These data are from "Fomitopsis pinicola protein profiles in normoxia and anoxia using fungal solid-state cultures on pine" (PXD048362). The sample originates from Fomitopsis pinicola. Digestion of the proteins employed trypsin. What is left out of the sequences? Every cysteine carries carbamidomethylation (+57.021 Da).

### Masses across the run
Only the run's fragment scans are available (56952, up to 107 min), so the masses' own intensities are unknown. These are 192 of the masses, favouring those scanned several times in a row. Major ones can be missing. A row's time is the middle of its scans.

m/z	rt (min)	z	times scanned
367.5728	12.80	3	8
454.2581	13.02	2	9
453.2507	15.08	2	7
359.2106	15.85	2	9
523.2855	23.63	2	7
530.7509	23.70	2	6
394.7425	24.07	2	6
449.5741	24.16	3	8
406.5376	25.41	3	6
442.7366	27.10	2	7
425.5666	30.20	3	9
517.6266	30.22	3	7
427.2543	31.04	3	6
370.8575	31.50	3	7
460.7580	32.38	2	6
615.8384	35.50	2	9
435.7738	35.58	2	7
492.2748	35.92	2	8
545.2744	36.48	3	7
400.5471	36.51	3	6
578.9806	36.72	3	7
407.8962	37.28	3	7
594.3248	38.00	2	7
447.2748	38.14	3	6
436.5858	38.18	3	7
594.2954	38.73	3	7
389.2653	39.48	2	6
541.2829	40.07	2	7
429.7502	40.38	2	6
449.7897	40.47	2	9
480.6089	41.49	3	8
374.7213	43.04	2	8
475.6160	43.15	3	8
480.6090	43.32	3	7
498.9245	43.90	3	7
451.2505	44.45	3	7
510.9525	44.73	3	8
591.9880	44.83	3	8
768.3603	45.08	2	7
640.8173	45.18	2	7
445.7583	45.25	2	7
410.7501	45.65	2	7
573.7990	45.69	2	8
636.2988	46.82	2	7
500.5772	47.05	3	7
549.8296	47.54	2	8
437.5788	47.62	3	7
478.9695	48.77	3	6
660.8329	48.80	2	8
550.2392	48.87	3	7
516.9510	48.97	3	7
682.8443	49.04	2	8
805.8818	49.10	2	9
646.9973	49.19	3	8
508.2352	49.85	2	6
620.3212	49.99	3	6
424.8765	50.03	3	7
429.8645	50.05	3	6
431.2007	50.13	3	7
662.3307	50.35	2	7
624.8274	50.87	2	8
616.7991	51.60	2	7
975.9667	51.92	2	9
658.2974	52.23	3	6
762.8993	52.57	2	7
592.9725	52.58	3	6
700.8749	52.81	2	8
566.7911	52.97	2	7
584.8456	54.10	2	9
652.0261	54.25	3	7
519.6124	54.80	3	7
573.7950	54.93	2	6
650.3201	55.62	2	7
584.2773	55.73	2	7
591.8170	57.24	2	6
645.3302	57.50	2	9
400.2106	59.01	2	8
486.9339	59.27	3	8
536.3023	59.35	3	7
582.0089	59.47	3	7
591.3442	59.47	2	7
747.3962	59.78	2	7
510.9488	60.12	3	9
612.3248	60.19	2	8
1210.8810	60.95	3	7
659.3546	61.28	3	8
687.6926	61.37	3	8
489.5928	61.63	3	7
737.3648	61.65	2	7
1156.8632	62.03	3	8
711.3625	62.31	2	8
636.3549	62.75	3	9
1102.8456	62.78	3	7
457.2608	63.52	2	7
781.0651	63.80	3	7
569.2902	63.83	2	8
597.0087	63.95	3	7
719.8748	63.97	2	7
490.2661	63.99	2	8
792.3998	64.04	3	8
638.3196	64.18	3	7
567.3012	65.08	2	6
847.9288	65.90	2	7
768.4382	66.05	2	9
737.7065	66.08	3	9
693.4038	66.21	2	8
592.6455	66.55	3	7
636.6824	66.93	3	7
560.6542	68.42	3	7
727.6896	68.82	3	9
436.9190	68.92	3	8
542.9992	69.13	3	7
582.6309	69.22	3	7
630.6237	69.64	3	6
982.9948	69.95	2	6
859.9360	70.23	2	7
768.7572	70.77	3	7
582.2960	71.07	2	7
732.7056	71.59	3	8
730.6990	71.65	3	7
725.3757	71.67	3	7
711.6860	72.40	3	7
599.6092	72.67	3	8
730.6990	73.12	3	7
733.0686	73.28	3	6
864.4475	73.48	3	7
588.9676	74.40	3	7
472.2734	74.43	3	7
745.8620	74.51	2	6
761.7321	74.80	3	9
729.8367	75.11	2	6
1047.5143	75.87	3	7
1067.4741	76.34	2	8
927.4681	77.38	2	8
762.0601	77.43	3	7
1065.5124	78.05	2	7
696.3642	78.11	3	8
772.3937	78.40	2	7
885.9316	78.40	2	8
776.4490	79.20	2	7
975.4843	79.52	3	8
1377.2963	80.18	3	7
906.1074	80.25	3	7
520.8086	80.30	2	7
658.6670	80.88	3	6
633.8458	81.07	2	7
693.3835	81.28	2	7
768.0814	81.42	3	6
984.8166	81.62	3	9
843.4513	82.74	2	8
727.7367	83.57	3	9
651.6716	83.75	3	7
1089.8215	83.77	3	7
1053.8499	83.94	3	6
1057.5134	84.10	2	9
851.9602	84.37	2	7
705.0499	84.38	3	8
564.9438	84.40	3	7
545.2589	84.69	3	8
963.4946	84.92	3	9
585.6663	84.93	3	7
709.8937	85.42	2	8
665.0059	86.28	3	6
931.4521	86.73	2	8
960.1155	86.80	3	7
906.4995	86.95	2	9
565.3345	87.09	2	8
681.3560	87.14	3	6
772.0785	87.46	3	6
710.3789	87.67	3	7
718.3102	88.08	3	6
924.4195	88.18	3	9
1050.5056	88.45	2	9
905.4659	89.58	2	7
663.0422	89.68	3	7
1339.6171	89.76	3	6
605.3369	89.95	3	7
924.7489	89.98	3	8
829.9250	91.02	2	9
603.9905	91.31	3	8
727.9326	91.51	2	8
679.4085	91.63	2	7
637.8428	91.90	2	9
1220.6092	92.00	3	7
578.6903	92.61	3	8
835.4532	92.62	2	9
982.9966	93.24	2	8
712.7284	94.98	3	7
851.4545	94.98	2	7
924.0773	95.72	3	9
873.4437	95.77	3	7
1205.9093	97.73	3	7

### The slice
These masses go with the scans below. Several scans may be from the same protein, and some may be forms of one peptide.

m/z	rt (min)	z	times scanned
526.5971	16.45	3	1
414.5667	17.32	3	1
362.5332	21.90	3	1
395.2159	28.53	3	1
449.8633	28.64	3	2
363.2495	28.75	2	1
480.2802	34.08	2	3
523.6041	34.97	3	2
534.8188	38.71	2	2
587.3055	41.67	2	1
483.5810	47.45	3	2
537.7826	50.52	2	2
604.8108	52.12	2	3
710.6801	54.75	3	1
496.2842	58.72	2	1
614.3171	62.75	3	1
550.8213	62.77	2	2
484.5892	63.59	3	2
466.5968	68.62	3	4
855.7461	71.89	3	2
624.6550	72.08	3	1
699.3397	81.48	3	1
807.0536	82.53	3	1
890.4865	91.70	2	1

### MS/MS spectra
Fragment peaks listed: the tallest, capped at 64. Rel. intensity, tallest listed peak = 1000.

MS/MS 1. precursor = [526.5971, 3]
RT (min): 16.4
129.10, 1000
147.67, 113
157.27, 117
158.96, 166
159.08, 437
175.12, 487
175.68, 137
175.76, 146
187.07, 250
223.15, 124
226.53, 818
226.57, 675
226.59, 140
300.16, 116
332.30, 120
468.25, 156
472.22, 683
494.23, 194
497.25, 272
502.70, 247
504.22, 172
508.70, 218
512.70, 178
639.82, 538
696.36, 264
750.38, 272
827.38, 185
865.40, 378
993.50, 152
Marked peaks:
639.82 → y12^2
175.12 → y1
159.08 → a2
865.40 → y8
750.38 → y7
497.25 → y9^2
696.36 → y13^2
187.07 → b2
993.50 → y9
300.16 → b3
Interpretation: DAIGEVKDSSTDGKR [0.90]

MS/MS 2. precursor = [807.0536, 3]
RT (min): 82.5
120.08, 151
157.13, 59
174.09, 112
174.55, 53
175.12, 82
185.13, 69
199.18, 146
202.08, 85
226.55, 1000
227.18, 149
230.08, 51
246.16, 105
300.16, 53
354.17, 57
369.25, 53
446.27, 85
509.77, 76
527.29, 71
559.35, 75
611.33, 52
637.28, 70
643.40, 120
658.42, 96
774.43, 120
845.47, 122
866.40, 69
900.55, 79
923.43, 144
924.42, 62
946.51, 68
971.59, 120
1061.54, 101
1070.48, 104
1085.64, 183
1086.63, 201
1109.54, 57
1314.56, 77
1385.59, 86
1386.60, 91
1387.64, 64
Marked peaks:
120.08 → immonium F
923.43 → y17^2
845.47 → y7
643.40 → y5
774.43 → y6
174.09 → a2
1061.54 → y9
202.08 → b2
175.12 → y1
946.51 → y8
1109.54 → y21^2
Interpretation: NSPFAGDHVAAGSFDTAMQLLNR [0.90]
Further peaks fit a co-eluting peptide: LADNLNAEIVLGTIR/2 at m/z 806.46, with b2 185.13, y4 446.27, y6 658.42, y8 900.55, y9 971.59, y10 1085.64

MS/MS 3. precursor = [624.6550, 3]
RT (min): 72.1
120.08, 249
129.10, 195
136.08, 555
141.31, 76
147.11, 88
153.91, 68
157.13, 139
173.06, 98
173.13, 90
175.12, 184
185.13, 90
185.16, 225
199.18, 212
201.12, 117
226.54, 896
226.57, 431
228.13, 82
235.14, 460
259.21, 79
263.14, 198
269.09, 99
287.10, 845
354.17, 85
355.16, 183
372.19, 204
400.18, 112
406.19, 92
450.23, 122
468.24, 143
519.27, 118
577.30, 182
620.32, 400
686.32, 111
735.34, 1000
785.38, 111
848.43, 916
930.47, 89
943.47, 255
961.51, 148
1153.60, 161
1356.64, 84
Marked peaks:
136.08 → immonium Y
235.14 → a2
943.47 → y9
263.14 → b2
175.12 → y1
577.30 → y11^2
1153.60 → y11
686.32 → y6
Interpretation: YVLLDDPLSAVDSHTAR [0.90]
Further peaks fit a co-eluting peptide: DGNLLDTLCAR/2 at m/z 624.31, with b2 173.06, b3 287.10, b4 400.18, y3 406.19, y4 519.27, y5 620.32, y6 735.34, y7 848.43, y8 961.51

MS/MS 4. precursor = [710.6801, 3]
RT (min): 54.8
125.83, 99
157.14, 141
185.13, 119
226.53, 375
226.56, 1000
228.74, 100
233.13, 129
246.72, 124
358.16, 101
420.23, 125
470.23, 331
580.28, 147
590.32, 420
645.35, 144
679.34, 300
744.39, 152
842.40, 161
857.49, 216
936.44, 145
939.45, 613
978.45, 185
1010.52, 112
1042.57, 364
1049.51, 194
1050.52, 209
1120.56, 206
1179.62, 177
Marked peaks:
939.45 → y8
470.23 → y8^2
679.34 → y6
1120.56 → b12
1049.51 → b11
978.45 → b10
842.40 → y7
580.28 → y5
157.14 → a2
185.13 → b2
358.16 → int(LED)
Interpretation: ALANGHLEDGAAAPYVNGFDK [0.90]

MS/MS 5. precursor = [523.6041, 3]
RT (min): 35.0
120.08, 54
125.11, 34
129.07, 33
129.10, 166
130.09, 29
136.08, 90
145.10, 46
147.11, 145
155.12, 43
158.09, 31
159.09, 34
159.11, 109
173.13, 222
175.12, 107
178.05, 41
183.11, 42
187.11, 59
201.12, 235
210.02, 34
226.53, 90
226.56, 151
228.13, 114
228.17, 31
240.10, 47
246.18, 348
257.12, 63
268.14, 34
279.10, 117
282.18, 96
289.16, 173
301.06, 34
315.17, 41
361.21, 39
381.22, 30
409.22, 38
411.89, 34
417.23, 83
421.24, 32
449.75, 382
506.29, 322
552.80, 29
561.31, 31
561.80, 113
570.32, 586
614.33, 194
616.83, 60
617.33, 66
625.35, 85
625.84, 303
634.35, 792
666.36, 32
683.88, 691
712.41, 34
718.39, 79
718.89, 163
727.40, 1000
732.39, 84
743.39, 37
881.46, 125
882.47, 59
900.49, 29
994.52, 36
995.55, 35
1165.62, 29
Marked peaks:
614.33 → y11^2
129.10 → y1-H2O
147.11 → y1
882.47 → y8-H2O
120.08 → immonium F
712.41 → y6
381.22 → y3
130.09 → y1-NH3
900.49 → y8
Interpretation: GHFNNVSTALFHPK [0.90]

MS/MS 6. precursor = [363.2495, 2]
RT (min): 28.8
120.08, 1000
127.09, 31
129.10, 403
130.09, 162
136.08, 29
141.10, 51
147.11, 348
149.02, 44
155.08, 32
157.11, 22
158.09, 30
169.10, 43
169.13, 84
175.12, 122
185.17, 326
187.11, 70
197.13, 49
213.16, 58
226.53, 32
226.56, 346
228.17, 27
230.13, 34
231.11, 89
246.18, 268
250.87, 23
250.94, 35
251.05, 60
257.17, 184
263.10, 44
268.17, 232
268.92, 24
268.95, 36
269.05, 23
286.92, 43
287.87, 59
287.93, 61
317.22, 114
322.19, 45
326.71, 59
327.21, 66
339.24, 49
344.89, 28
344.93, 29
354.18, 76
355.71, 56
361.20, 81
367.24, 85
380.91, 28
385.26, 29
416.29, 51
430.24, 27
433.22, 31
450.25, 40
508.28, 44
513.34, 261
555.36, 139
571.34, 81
Marked peaks:
129.10 → y1-H2O
147.11 → y1
185.17 → a2
246.18 → y2
513.34 → y5
268.17 → int(PVA)
257.17 → y5^2
130.09 → y1-NH3
317.22 → y3
367.24 → int(PVAV)
213.16 → b2
416.29 → y4
228.17 → y2-H2O
Interpretation: VLPVAVK [0.85]

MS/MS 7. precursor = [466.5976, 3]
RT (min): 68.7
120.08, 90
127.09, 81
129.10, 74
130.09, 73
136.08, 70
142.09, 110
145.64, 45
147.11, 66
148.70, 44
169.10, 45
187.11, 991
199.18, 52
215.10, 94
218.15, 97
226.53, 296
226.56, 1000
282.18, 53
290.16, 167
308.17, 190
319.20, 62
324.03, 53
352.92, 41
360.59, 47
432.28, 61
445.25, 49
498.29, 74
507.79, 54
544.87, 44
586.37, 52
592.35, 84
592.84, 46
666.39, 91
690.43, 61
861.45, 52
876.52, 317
Marked peaks:
187.11 → a2
876.52 → y8
308.17 → int(GLH)
218.15 → y2
215.10 → b2
666.39 → y6
592.35 → y11^2
498.29 → y9-H2O^2
129.10 → y1-H2O
130.09 → y1-NH3
136.08 → immonium Y
147.11 → y1
319.20 → y3
432.28 → y4
282.18 → int(PLA)
445.25 → int(PLAY)
Interpretation: DVGLHPLAYLTAK [0.99]

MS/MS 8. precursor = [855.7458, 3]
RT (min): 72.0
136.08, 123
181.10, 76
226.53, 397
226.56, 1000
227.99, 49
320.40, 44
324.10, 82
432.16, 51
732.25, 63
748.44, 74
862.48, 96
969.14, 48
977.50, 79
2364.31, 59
Marked peaks:
136.08 → immonium Y
862.48 → y7
324.10 → b2
977.50 → y8
748.44 → y6
Interpretation: YCLAQGDHGVICTLDNPVYLTR [0.60]

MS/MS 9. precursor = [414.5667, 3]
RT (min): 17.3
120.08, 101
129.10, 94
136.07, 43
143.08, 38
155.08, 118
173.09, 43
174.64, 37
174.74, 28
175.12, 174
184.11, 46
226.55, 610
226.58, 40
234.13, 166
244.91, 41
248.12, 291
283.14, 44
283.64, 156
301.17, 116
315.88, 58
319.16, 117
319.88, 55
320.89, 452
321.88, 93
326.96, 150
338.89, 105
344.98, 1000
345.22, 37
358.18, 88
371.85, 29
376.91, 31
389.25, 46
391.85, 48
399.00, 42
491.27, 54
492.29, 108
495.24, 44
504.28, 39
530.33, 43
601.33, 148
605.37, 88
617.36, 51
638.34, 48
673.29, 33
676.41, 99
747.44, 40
Marked peaks:
248.12 → b5^2
175.12 → y1
283.64 → b6^2
319.16 → b7^2
301.17 → b3
492.29 → y4
120.08 → immonium F
676.41 → y6
358.18 → b4
605.37 → y5
495.24 → b5
747.44 → y7
345.22 → y3
Interpretation: RGSGHAAIFVAR [0.99]

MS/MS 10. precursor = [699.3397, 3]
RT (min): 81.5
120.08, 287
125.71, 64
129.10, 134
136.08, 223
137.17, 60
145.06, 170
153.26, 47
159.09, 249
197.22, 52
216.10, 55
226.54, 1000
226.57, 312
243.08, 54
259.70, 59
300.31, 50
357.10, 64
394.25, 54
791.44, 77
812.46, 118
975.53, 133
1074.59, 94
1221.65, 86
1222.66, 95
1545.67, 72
Marked peaks:
120.08 → immonium F
159.09 → immonium W
136.08 → immonium Y
145.06 → b2
129.10 → y1-H2O
975.53 → y8
812.46 → y7
1222.66 → y10 M+1
1074.59 → y9
1221.65 → y10
216.10 → b3
Interpretation: SGAWDDSGVFVYSTLNHIK [0.90]

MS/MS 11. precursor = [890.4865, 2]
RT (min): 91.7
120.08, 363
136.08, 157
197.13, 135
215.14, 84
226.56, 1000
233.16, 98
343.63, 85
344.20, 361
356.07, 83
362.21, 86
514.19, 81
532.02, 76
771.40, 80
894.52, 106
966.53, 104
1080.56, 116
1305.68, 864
Marked peaks:
1305.68 → y12
120.08 → immonium F
344.20 → b3-H2O
197.13 → b2-H2O
1080.56 → y10
362.21 → b3
215.14 → b2
Interpretation: ITFIPQDATLFSGTLR [0.90]

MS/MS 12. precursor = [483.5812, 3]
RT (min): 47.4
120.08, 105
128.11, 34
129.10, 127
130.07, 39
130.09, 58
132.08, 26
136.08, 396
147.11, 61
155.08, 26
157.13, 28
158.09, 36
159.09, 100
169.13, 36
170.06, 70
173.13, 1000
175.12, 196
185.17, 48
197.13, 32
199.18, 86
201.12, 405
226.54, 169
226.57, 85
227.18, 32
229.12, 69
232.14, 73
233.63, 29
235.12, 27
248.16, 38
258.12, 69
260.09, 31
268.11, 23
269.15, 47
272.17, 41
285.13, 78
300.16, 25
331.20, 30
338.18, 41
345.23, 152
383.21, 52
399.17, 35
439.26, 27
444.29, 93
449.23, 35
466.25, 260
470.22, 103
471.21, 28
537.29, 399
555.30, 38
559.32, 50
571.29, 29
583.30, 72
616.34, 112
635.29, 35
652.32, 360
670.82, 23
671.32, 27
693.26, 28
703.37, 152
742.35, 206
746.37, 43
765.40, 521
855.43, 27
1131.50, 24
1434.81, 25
Marked peaks:
136.08 → immonium Y
175.12 → y1
703.37 → y7
345.23 → y3
616.34 → y6
120.08 → immonium F
470.22 → b4
444.29 → y4
285.13 → b2
232.14 → y2
583.30 → b5
559.32 → y5
746.37 → b6
555.30 → a5
158.09 → y1-NH3
399.17 → b3
260.09 → int(SGD)
300.16 → y6-NH3^2
Interpretation: FHNALYSGDVLGR [0.99]

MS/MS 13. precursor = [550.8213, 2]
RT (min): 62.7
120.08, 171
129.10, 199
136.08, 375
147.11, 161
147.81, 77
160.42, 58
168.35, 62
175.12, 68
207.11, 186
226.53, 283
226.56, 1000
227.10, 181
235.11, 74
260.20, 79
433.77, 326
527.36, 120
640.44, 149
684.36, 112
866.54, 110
Marked peaks:
136.08 → immonium Y
433.77 → y8^2
129.10 → y1-H2O
207.11 → a2
227.10 → int(PE)
147.11 → y1
640.44 → y6
527.36 → y5
866.54 → y8
260.20 → y2
235.11 → b2
Interpretation: YAPELPAVLK [0.99]

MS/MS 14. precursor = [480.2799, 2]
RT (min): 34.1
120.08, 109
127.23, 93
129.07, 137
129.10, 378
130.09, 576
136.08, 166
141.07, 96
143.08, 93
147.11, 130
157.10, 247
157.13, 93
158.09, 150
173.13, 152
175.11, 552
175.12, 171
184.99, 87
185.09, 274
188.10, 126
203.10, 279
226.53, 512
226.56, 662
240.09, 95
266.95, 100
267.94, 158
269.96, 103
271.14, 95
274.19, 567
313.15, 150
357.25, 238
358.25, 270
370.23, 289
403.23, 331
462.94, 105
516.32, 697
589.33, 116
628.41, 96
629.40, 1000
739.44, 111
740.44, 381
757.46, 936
Marked peaks:
629.40 → y5
757.46 → y6
516.32 → y4
274.19 → y2
175.11 → a2
740.44 → y6-NH3
403.23 → y3
370.23 → y6-H2O^2
203.10 → b2
185.09 → b2-H2O
158.09 → y1-NH3
313.15 → b3-H2O
739.44 → y6-H2O
Interpretation: TTQLIEVR [0.99]

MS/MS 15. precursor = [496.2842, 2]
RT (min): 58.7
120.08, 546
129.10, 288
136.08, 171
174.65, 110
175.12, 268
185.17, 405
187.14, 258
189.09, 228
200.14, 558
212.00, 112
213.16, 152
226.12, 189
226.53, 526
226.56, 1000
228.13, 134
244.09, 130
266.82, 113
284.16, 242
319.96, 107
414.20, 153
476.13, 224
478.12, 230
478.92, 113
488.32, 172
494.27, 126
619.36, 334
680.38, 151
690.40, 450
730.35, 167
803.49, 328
Marked peaks:
690.40 → y6
619.36 → y5
803.49 → y7
175.12 → y1
284.16 → b3-H2O
189.09 → b2
488.32 → y4
Interpretation: STLAMSILR [0.99]

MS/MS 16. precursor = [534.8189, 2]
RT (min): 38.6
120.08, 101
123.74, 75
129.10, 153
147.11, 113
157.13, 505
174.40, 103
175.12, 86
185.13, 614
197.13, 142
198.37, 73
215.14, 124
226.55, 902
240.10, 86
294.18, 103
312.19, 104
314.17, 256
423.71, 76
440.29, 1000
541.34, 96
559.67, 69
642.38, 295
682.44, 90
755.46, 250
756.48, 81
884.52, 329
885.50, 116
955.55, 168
Marked peaks:
440.29 → y4
185.13 → b2
157.13 → a2
642.38 → y6
314.17 → b3
755.46 → y7
955.55 → y9
129.10 → y1-H2O
197.13 → int(PV)
215.14 → int(IT)
147.11 → y1
294.18 → int(PPV)
541.34 → y5
Interpretation: LAEITTPPVK [0.99]

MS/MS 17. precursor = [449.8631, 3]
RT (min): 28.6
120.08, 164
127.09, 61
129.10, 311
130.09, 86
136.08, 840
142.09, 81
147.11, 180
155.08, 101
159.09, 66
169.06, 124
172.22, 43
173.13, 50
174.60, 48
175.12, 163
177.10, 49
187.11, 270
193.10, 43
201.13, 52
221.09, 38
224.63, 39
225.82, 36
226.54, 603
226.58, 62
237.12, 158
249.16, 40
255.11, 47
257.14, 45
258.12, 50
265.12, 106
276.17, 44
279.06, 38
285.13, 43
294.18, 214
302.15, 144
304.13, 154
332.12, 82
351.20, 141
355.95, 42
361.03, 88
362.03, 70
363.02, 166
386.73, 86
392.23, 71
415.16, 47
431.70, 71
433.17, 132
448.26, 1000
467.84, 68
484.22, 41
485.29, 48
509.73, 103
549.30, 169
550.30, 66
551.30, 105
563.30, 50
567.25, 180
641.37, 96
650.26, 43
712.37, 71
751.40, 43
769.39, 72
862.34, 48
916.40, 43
Marked peaks:
187.11 → a2
567.25 → y8^2
175.12 → y1
509.73 → y7^2
159.09 → immonium W
862.34 → y6
650.26 → y4
Interpretation: DVDRPDCWER [0.80]

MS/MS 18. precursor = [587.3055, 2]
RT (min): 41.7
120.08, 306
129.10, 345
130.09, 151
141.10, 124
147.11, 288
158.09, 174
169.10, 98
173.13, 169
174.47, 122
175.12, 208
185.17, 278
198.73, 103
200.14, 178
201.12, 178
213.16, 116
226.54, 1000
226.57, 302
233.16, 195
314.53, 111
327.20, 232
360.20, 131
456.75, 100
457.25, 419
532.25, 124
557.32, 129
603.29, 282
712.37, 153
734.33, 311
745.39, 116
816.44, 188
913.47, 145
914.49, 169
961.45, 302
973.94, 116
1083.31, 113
Marked peaks:
734.33 → y7
961.45 → y9
603.29 → y6
185.17 → a2
327.20 → b3
175.12 → y1
158.09 → y1-NH3
360.20 → y3
532.25 → y5
213.16 → b2
Interpretation: IVNLMAGDANR [0.99]

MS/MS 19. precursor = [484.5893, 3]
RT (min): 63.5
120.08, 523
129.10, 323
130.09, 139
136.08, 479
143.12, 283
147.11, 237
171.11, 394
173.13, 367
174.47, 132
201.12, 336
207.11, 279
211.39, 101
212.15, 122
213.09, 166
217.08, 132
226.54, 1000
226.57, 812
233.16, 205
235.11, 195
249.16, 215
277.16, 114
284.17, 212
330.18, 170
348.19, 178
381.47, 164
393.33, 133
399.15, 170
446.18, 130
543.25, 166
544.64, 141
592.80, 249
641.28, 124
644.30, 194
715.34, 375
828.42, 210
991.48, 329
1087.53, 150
Marked peaks:
120.08 → immonium F
136.08 → immonium Y
715.34 → y7
173.13 → a2
201.12 → b2
991.48 → y9
129.10 → y1-H2O
147.11 → y1
828.42 → y8
235.11 → y4-NH3^2
644.30 → y6
348.19 → b3
330.18 → b3-H2O
543.25 → y5
130.09 → y1-NH3
Interpretation: LSFLYLATGSHDK [0.99]

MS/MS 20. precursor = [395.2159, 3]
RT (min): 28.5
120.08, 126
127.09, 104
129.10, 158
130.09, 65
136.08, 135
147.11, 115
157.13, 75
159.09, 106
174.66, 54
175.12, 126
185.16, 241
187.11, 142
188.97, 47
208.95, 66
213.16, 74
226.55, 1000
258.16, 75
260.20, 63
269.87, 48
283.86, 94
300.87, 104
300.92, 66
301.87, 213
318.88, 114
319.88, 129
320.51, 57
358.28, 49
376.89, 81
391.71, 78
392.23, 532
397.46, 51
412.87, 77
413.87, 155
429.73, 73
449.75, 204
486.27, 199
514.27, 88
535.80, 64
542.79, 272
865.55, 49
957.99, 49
Marked peaks:
392.23 → y6^2
542.79 → y8^2
449.75 → y7^2
486.27 → a4
175.12 → y1
159.09 → immonium W
514.27 → b4
258.16 → a2
Interpretation: VWDIRPQNR [0.99]

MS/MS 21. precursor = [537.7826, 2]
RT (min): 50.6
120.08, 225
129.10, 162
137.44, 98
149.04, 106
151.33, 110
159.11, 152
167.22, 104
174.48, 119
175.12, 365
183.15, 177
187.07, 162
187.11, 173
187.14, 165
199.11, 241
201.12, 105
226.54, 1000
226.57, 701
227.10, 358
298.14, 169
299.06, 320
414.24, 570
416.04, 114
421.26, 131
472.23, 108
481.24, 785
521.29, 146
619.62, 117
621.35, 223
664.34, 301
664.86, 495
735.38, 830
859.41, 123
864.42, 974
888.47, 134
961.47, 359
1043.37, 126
Marked peaks:
864.42 → y7
735.38 → y6
481.24 → y8^2
175.12 → y1
961.47 → y8
227.10 → int(PE)
664.34 → y5
199.11 → int(PE-CO)
120.08 → immonium F
183.15 → a2
298.14 → int(PEA)
421.26 → y3
472.23 → y8-H2O^2
Interpretation: LPEAQDVFR [0.99]

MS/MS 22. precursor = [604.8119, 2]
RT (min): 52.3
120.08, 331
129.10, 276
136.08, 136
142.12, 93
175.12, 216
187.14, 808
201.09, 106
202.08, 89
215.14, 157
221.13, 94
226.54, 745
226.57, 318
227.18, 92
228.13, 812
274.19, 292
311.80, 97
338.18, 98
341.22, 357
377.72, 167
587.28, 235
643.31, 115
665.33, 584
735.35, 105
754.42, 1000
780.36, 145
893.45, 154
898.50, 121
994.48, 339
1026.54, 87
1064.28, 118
Marked peaks:
187.14 → a2
665.33 → y5
994.48 → y8
175.12 → y1
215.14 → b2
893.45 → y7
780.36 → y6
136.08 → immonium Y
338.18 → y2
Interpretation: TITIDPTEYR [0.99]

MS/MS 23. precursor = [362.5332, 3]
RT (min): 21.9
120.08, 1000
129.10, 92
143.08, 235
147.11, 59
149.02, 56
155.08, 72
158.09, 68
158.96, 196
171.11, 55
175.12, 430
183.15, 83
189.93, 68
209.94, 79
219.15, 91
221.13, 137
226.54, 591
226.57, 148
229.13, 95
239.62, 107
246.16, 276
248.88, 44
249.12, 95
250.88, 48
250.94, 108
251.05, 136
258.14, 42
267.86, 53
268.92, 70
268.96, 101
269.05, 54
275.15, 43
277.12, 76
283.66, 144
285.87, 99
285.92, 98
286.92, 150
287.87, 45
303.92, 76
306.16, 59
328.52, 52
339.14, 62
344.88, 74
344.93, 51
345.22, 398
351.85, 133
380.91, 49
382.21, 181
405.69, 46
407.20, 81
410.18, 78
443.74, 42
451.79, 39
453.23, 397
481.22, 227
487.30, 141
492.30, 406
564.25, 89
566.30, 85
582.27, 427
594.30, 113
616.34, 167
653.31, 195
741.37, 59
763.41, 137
Compared with scan 9, this peptide measures about 156.10 Da lighter. Recurring here: that scan's y1, y3 and y4. Moved by the same mass: scan 9's b5 to 339.14 (b4 here).
Marked peaks:
120.08 → immonium F
175.12 → y1
492.30 → y4
345.22 → y3
246.16 → y2
481.22 → b6
594.30 → b7
229.13 → y2-NH3
566.30 → a7
410.18 → b5
158.09 → y1-NH3
339.14 → b4
741.37 → b8
Interpretation: GSGHAAIFVAR [0.99]

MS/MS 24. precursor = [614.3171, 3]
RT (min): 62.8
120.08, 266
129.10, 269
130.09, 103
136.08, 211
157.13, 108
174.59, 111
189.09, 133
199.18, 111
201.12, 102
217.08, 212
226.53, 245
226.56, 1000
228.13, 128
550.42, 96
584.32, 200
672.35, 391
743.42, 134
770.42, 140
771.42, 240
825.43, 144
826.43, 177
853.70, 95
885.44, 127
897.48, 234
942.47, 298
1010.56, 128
Marked peaks:
672.35 → b6
942.47 → y8
120.08 → immonium F
771.42 → b7
136.08 → immonium Y
584.32 → y4
770.42 → y6
743.42 → a7
885.44 → y7
Interpretation: ERPAFAVQGDSVFYVR [0.90]

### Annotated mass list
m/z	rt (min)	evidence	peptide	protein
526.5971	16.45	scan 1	DAIGEVKDSSTDGKR	Coatomer subunit alpha (S8DVA8)
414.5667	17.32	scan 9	RGSGHAAIFVAR	Coatomer subunit alpha (S8DVA8)
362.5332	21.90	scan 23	GSGHAAIFVAR	Coatomer subunit alpha (S8DVA8)
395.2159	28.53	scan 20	VWDIRPQNR	Coatomer subunit alpha (S8DVA8)
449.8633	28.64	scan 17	DVDRPDCWER (uncertain)	Coatomer subunit alpha (S8DVA8), if the peptide is right
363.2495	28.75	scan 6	VLPVAVK	Coatomer subunit alpha (S8DVA8)
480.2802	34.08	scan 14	TTQLIEVR	Coatomer subunit alpha (S8DVA8)
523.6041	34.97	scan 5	GHFNNVSTALFHPK	Coatomer subunit alpha (S8DVA8)
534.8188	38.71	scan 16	LAEITTPPVK	Coatomer subunit alpha (S8DVA8)
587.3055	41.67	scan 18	IVNLMAGDANR	Multidrug resistance-associated ABC transporter (S8EUQ7)
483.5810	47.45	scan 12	FHNALYSGDVLGR	Coatomer subunit alpha (S8DVA8)
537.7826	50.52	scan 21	LPEAQDVFR	Coatomer subunit alpha (S8DVA8)
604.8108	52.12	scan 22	TITIDPTEYR	Coatomer subunit alpha (S8DVA8)
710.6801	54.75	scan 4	ALANGHLEDGAAAPYVNGFDK	Coatomer subunit alpha (S8DVA8)
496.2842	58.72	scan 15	STLAMSILR	Multidrug resistance-associated ABC transporter (S8EUQ7)
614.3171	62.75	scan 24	ERPAFAVQGDSVFYVR	Coatomer subunit alpha (S8DVA8)
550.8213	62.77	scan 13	YAPELPAVLK	Multidrug resistance-associated ABC transporter (S8EUQ7)
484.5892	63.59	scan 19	LSFLYLATGSHDK	Coatomer subunit alpha (S8DVA8)
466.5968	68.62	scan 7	DVGLHPLAYLTAK	Coatomer subunit alpha (S8DVA8)
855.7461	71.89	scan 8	YCLAQGDHGVICTLDNPVYLTR (uncertain)	Coatomer subunit alpha (S8DVA8), if the peptide is right
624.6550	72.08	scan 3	YVLLDDPLSAVDSHTAR	Multidrug resistance-associated ABC transporter (S8EUQ7)
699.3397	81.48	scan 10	SGAWDDSGVFVYSTLNHIK	Coatomer subunit alpha (S8DVA8)
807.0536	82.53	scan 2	NSPFAGDHVAAGSFDTAMQLLNR	Coatomer subunit alpha (S8DVA8)
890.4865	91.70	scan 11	ITFIPQDATLFSGTLR	Multidrug resistance-associated ABC transporter (S8EUQ7)

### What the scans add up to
- Scans 1, 2, 4, 5, 6, 7, 9, 10, 12, 14, 16, 19, 20, 21, 22, 23 and 24: 17 peptides of Coatomer subunit alpha (FOMPIDRAFT_102011, S8DVA8, Fomitopsis schrenkii). These scans cover residues 80-88, 244-257, 319-334, 395-420, 429-436, 482-491, 531-549, 588-597, 702-714, 732-744, 750-762, 822-842, 914-936, 986-992 and 1013-1021 of its 1212 residues. Scans 8 and 17 may belong here too.
- Scans 3, 11, 13, 15 and 18: 5 peptides of Multidrug resistance-associated ABC transporter (FOMPIDRAFT_1136249, S8EUQ7, Fomitopsis schrenkii). These scans cover residues 418-428, 854-870, 1395-1404, 1427-1435 and 1463-1478 of its 1683 residues.